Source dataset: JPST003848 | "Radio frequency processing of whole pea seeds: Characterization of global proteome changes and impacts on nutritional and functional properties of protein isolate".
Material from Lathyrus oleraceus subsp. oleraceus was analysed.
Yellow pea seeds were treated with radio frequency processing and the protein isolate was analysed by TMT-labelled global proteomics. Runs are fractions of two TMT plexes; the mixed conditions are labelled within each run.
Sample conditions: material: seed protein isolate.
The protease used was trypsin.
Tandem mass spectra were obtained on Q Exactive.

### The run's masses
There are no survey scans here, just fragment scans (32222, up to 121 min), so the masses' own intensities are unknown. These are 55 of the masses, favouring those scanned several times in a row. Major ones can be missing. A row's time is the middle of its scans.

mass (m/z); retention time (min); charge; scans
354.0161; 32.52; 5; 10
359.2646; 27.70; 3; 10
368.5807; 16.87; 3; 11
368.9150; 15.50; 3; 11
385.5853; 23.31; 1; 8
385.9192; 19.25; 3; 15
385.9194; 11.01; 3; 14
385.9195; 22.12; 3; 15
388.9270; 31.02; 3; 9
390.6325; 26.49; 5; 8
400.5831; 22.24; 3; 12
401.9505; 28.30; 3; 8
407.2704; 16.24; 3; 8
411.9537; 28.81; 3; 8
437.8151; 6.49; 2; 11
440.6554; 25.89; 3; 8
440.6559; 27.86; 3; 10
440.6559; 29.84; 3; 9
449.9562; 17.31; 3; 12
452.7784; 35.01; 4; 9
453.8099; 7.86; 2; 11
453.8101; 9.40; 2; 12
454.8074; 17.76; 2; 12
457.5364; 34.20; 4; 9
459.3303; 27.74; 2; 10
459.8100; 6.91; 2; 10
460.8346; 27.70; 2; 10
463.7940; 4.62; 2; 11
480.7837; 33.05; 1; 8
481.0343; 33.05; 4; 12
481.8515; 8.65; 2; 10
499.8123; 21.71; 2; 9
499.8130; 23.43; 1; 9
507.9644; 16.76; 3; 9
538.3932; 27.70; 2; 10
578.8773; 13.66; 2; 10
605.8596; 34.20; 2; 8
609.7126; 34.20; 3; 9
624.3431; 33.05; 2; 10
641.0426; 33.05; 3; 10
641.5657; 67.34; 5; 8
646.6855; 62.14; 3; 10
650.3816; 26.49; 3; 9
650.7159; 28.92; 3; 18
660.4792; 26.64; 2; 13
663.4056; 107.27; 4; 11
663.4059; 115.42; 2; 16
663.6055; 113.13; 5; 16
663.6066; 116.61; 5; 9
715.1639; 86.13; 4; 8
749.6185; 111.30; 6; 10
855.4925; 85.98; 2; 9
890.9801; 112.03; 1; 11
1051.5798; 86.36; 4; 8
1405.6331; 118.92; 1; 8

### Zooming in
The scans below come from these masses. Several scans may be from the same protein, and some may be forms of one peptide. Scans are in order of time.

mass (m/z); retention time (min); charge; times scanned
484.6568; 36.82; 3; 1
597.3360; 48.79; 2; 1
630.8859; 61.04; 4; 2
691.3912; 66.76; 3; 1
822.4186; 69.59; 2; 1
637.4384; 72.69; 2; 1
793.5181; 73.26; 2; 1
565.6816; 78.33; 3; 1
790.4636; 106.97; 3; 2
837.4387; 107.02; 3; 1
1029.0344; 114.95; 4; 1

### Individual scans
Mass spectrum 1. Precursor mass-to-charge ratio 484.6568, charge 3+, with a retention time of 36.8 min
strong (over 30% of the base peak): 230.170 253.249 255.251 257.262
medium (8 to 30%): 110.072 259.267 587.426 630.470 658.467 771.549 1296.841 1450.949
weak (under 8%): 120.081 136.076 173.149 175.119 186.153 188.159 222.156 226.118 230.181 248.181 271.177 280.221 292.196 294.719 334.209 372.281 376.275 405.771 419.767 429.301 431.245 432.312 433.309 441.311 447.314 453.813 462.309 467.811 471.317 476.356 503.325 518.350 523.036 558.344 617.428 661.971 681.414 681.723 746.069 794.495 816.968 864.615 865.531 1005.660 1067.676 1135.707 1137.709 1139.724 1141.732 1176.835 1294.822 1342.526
Labelled peaks: 376.275 [y1], 447.314 [y2], 518.350 [y3], 681.414 [y4], 794.495 [y5], 865.531 [y6], 587.426 [b1], 658.467 [b2], 771.549 [b3], 467.811 [b4++], 1005.660 [b5], 503.325 [b5++], 429.301 [y2-H2O], 630.470 [a2], 136.076 [Imm-Y], 230.170 [whole tag]
Sequences that fit:
* (tmt)-K(tmt)ALYAAK(tmt) (very high)
Source protein: 6-phosphogluconate dehydrogenase, decarboxylating (KIW84_035858, A0A9D4Y793)

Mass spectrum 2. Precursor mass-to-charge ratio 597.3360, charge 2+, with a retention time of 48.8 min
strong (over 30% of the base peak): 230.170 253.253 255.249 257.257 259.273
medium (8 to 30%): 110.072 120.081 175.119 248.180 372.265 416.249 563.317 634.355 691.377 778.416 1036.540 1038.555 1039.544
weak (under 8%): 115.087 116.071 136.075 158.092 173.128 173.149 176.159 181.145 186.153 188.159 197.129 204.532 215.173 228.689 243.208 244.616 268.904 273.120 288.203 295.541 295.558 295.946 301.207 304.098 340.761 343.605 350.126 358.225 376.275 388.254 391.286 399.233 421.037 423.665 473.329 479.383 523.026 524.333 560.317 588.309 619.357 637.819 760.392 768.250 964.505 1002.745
Labelled peaks: 175.119 [y1], 288.203 [y2], 560.317 [y5], 416.249 [b1], 563.317 [b2], 634.355 [b3], 691.377 [b4], 778.416 [b5], 158.092 [y1-NH3], 399.233 [y3-NH3], 760.392 [b5-H2O], 388.254 [a1], 120.081 [Imm-F], 230.170 [whole tag]
Sequences that fit:
* (tmt)-WFAGSQIR (very high)
Source protein: xanthine dehydrogenase (KIW84_057904, A0A9D4X7D8)

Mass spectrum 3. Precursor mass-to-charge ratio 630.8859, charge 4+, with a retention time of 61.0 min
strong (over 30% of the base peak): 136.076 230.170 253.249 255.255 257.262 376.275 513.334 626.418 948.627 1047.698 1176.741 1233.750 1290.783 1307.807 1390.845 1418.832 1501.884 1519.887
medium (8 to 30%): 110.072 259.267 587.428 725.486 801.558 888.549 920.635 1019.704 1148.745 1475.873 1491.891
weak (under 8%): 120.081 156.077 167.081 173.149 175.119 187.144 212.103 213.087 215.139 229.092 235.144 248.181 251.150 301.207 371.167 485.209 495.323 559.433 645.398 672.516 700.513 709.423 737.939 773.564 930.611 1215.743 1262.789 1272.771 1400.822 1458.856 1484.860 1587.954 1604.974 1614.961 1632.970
Labelled peaks: 376.275 [y1], 513.334 [y2], 626.418 [y3], 725.486 [y4], 888.549 [y5], 587.428 [b1], 700.513 [b2], 801.558 [b3], 948.627 [b4], 1047.698 [b5], 1176.741 [b6], 1233.750 [b7], 1290.783 [b8], 1418.832 [b9], 1519.887 [b10], 1632.970 [b11], 495.323 [y2-H2O], 930.611 [b4-H2O], 1215.743 [b7-H2O], 1272.771 [b8-H2O], 1400.822 [b9-H2O], 1501.884 [b10-H2O], 1614.961 [b11-H2O], 559.433 [a1], 672.516 [a2], 773.564 [a3], 920.635 [a4], 1019.704 [a5], 1148.745 [a6], 1262.789 [a8], 1390.845 [a9], 1491.891 [a10], 1604.974 [a11], 187.144 [LT-CO internal], 215.139 [LT internal], 251.150 [LH internal], 110.072 [Imm-H], 120.081 [Imm-F], 136.076 [Imm-Y], 230.170 [whole tag]
Sequences that fit:
* (tmt)-K(tmt)LTFVEGGQTLYVLHK(tmt) (very high)
Source protein: ABA-responsive protein ABR18 (Q06930)

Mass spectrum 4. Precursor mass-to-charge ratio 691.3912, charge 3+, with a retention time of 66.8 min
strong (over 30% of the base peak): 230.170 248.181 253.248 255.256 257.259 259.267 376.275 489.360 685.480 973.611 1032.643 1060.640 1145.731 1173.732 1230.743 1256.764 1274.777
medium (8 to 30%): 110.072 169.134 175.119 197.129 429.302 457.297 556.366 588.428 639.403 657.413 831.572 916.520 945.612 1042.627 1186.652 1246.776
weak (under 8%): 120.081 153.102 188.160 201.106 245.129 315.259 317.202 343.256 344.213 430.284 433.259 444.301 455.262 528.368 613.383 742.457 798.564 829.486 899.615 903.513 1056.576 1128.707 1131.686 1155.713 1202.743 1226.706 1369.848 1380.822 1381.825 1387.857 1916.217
Labelled peaks: 175.119 [y1], 742.457 [y6], 829.486 [y7], 916.520 [y8], 1186.652 [y12], 344.213 [b2], 457.297 [b3], 556.366 [b4], 657.413 [b5], 1056.576 [b10], 639.403 [b5-H2O], 429.302 [a3], 528.368 [a4], 230.170 [whole tag]
Sequences that fit:
* (tmt)-GGLVTPMGGGVSSLNVQLR via the M+1 peak (high)
Source protein: Isocitrate dehydrogenase (NAD(+)) idh1 (KIW84_043148, A0A9D5ANQ3)

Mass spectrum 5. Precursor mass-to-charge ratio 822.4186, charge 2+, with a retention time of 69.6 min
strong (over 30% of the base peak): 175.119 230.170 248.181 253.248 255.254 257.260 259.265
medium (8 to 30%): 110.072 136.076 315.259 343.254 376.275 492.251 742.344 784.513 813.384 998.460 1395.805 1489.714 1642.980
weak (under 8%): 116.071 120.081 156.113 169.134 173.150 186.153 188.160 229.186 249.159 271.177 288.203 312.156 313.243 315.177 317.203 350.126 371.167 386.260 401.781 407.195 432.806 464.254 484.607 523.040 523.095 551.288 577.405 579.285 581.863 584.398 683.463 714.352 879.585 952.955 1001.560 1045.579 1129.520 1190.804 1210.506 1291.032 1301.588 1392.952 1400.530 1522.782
Labelled peaks: 175.119 [y1], 288.203 [y2], 1301.588 [y11], 343.254 [b1], 492.251 [b2], 579.285 [b3], 742.344 [b4], 813.384 [b5], 998.460 [b7], 271.177 [y2-NH3], 315.259 [a1], 464.254 [a2], 551.288 [a3], 714.352 [a4], 136.076 [Imm-Y], 230.170 [whole tag]
Sequences that fit:
* [+229.1629]-IC[+45.9877]SYAQGMNLLR (low)
* [+229.1629]-IC[+45.9877]SYAQGMNLIR (low)
Source protein: 6-phosphogluconate dehydrogenase, decarboxylating (KIW84_035858, A0A9D4Y793)

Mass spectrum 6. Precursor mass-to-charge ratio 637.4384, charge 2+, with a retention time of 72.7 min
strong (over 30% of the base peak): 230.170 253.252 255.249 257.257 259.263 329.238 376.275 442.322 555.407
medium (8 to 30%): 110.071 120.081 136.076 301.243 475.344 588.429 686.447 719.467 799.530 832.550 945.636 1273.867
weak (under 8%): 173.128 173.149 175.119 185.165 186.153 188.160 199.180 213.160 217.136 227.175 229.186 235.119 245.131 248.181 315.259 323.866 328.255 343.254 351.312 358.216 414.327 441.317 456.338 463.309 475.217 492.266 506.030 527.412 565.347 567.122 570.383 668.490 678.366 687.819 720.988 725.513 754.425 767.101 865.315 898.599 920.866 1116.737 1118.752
Labelled peaks: 376.275 [y1], 475.344 [y2], 588.429 [y3], 719.467 [y4], 832.550 [y5], 945.636 [y6], 329.238 [b1], 442.322 [b2], 555.407 [b3], 686.447 [b4], 799.530 [b5], 898.599 [b6], 301.243 [a1], 414.327 [a2], 527.412 [a3], 1273.867 [prec], 358.216 [IIM internal], 230.170 [whole tag]
Sequences that fit:
* (tmt)-VIIMLVK(tmt) (very high)
Source protein: 6-phosphogluconate dehydrogenase, decarboxylating (KIW84_035858, A0A9D4Y793)

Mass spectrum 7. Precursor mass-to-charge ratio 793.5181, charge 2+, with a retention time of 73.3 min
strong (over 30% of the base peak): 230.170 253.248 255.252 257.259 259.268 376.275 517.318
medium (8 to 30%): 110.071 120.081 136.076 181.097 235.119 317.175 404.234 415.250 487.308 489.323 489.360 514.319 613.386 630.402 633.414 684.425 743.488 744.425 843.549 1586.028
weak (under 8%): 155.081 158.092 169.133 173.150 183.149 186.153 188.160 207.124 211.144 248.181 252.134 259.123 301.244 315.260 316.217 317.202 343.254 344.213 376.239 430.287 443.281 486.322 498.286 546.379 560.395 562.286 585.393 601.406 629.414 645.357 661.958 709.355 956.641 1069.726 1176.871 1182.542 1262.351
Labelled peaks: 376.275 [y1], 489.360 [y2], 546.379 [y3], 633.414 [y4], 843.549 [y6], 956.641 [y7], 1069.726 [y8], 317.202 [b1], 404.234 [b2], 517.318 [b3], 630.402 [b4], 743.488 [b5], 376.239 [a2], 489.323 [a3], 1586.028 [prec], 230.170 [whole tag]
Sequences that fit:
* (tmt)-SSIILPLSGLK(tmt) (very high)
Source protein: Adenylosuccinate synthetase 1 (KIW84_073435, A0A9D4ZXC8)

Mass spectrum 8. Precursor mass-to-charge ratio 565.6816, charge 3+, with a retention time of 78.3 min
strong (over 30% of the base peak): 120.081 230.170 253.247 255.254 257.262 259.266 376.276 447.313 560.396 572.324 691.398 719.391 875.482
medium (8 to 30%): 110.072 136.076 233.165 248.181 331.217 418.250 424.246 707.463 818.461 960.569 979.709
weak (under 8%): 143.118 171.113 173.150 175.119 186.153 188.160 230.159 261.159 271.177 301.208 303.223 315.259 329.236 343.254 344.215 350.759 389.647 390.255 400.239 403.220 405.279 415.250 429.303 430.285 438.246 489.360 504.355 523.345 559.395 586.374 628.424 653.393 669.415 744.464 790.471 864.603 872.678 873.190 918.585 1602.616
Labelled peaks: 376.276 [y1], 447.313 [y2], 560.396 [y3], 707.463 [y4], 331.217 [b1], 418.250 [b2], 572.324 [b4], 719.391 [b5], 818.461 [b6], 875.482 [b7], 429.303 [y2-H2O], 430.285 [y2-NH3], 400.239 [b2-H2O], 303.223 [a1], 390.255 [a2], 691.398 [a5], 790.471 [a6], 143.118 [GL-CO internal], 171.113 [GL internal], 233.165 [LF-CO internal], 261.159 [LF internal], 120.081 [Imm-F], 230.170 [whole tag]
Sequences that fit:
* (tmt)-TSPGFVGLFLAK(tmt) (very high)
Source protein: xanthine dehydrogenase (KIW84_057904, A0A9D4X7D8)

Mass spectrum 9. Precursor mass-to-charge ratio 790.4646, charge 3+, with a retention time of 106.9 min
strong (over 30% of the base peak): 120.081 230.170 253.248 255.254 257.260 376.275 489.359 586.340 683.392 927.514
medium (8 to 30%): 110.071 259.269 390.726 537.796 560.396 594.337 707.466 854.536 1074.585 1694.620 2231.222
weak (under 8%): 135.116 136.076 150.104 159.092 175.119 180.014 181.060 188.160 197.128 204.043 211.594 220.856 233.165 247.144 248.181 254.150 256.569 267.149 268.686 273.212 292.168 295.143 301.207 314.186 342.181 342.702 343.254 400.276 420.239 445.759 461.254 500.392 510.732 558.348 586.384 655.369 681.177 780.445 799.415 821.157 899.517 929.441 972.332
Labelled peaks: 376.275 [y1], 489.359 [y2], 560.396 [y3], 707.466 [y4], 854.536 [y5], 301.207 [b1], 400.276 [b2], 586.340 [b4], 683.392 [b5], 780.445 [b6], 927.514 [b7], 1074.585 [b8], 273.212 [a1], 558.348 [a4], 899.517 [a7], 247.144 [VF internal], 267.149 [FF-CO internal], 295.143 [FF internal], 342.181 [PPF internal], 120.081 [Imm-F], 230.170 [whole tag]
Sequences that fit:
* (tmt)-AVGEPPFFLASAVFFAIK(tmt) (very high)
Source protein: xanthine dehydrogenase (KIW84_057904, A0A9D4X7D8)

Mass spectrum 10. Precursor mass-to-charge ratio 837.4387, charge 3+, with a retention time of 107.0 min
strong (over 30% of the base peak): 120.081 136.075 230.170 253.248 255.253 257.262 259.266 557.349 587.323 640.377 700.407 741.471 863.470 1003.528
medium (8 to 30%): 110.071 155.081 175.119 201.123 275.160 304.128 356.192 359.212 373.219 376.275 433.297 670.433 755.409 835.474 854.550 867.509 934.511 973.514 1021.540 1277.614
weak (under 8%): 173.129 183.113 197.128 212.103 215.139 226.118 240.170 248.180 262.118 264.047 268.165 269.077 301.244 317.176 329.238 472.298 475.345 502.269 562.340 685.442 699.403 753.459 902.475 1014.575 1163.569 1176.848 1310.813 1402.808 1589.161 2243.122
Labelled peaks: 175.119 [y1], 373.219 [y3], 640.377 [y6], 753.459 [y7], 867.509 [y8], 1014.575 [y9], 1163.569 [y10], 1277.614 [y11], 359.212 [b1], 472.298 [b2], 587.323 [b3], 700.407 [b4], 863.470 [b5], 934.511 [b6], 1021.540 [b7], 356.192 [y3-NH3], 1003.528 [b7-H2O], 835.474 [a5], 155.081 [PG internal], 173.129 [SL-CO internal], 183.113 [SL-H2O internal], 201.123 [SL internal], 262.118 [FN internal], 264.047 [NC[+45.9877] internal], 268.165 [LPG internal], 120.081 [Imm-F], 136.075 [Imm-Y], 230.170 [whole tag]
Sequences that fit:
* [+229.1629]-ELDLYASLVNC[+45.9877]FNLPGLPTR (high)
Source protein: Isocitrate dehydrogenase (NAD(+)) idh1 (KIW84_043148, A0A9D5ANQ3)

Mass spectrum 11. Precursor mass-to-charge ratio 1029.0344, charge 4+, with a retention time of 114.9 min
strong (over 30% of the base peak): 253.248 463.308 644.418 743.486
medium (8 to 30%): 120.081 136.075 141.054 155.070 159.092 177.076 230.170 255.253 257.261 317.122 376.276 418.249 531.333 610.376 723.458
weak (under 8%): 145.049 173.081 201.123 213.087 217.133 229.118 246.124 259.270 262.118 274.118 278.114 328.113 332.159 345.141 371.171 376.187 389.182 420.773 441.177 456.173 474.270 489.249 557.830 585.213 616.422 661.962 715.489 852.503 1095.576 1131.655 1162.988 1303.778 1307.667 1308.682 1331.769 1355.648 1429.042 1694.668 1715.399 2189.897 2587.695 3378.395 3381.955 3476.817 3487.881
Labelled peaks: 376.276 [y1], 463.308 [y2], 610.376 [y3], 723.458 [y4], 852.503 [y5], 1307.667 [y9], 418.249 [b2], 531.333 [b3], 644.418 [b4], 743.486 [b5], 1131.655 [b9], 1331.769 [b11], 616.422 [a4], 715.489 [a5], 1303.778 [a11], 201.123 [IS internal], 213.087 [PD internal], 229.118 [LD internal], 246.124 [SW-CO internal], 262.118 [FN internal], 274.118 [SW internal], 278.114 [NY internal], 328.113 [PDD internal], 332.159 [PFS internal], 376.187 [FLD internal], 389.182 [PFSG internal], 441.177 [NYY internal], 456.173 [PDDQ internal], 585.213 [PDDQE internal], 120.081 [Imm-F], 136.075 [Imm-Y], 159.092 [Imm-W], 230.170 [whole tag], 1308.682 [y9 13C]
Sequences that fit:
* (tmt)-STIIVPFSGISWFLDLFNYYVNPDDQELFSK(tmt) (high)
Source protein: Adenylosuccinate synthetase 1 (KIW84_073435, A0A9D4ZXC8)

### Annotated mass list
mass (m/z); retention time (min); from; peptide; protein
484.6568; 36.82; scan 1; (tmt)-K(tmt)ALYAAK(tmt); 6-phosphogluconate dehydrogenase, decarboxylating (A0A9D4Y793)
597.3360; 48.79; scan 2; (tmt)-WFAGSQIR; xanthine dehydrogenase (A0A9D4X7D8)
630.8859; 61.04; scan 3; (tmt)-K(tmt)LTFVEGGQTLYVLHK(tmt); ABA-responsive protein ABR18 (Q06930)
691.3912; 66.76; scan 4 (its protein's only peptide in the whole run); (tmt)-GGLVTPMGGGVSSLNVQLR via the M+1 peak; Isocitrate dehydrogenase (NAD(+)) idh1 (A0A9D5ANQ3) (rests on one peptide)
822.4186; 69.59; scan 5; [+229.1629]-IC[+45.9877]SYAQGMNLLR (I or L uncertain); 6-phosphogluconate dehydrogenase, decarboxylating (A0A9D4Y793)
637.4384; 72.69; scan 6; (tmt)-VIIMLVK(tmt); 6-phosphogluconate dehydrogenase, decarboxylating (A0A9D4Y793)
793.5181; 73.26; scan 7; (tmt)-SSIILPLSGLK(tmt); Adenylosuccinate synthetase 1 (A0A9D4ZXC8)
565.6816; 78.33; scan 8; (tmt)-TSPGFVGLFLAK(tmt); xanthine dehydrogenase (A0A9D4X7D8)
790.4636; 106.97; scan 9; (tmt)-AVGEPPFFLASAVFFAIK(tmt); xanthine dehydrogenase (A0A9D4X7D8)
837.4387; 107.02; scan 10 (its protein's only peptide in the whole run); [+229.1629]-ELDLYASLVNC[+45.9877]FNLPGLPTR; Isocitrate dehydrogenase (NAD(+)) idh1 (A0A9D5ANQ3) (rests on one peptide)
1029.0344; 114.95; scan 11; (tmt)-STIIVPFSGISWFLDLFNYYVNPDDQELFSK(tmt); Adenylosuccinate synthetase 1 (A0A9D4ZXC8)

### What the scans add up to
- Scans 1, 5 and 6: 3 peptides of 6-phosphogluconate dehydrogenase, decarboxylating (KIW84_035858, A0A9D4Y793). These scans cover residues 74-80 and 334-352 of its 486 residues.
- Scans 2, 8 and 9: 3 peptides of xanthine dehydrogenase (KIW84_057904, A0A9D4X7D8). These scans cover residues 374-381, 659-670 and 1301-1318 of its 1368 residues.
- Scans 4 and 10: 2 peptides of Isocitrate dehydrogenase (NAD(+)) idh1 (KIW84_043148, A0A9D5ANQ3). These scans cover residues 103-121 and 123-142 of its 372 residues.
- Scans 7 and 11: 2 peptides of Adenylosuccinate synthetase 1 (KIW84_073435, A0A9D4ZXC8). These scans cover residues 67-97 and 255-265 of its 298 residues.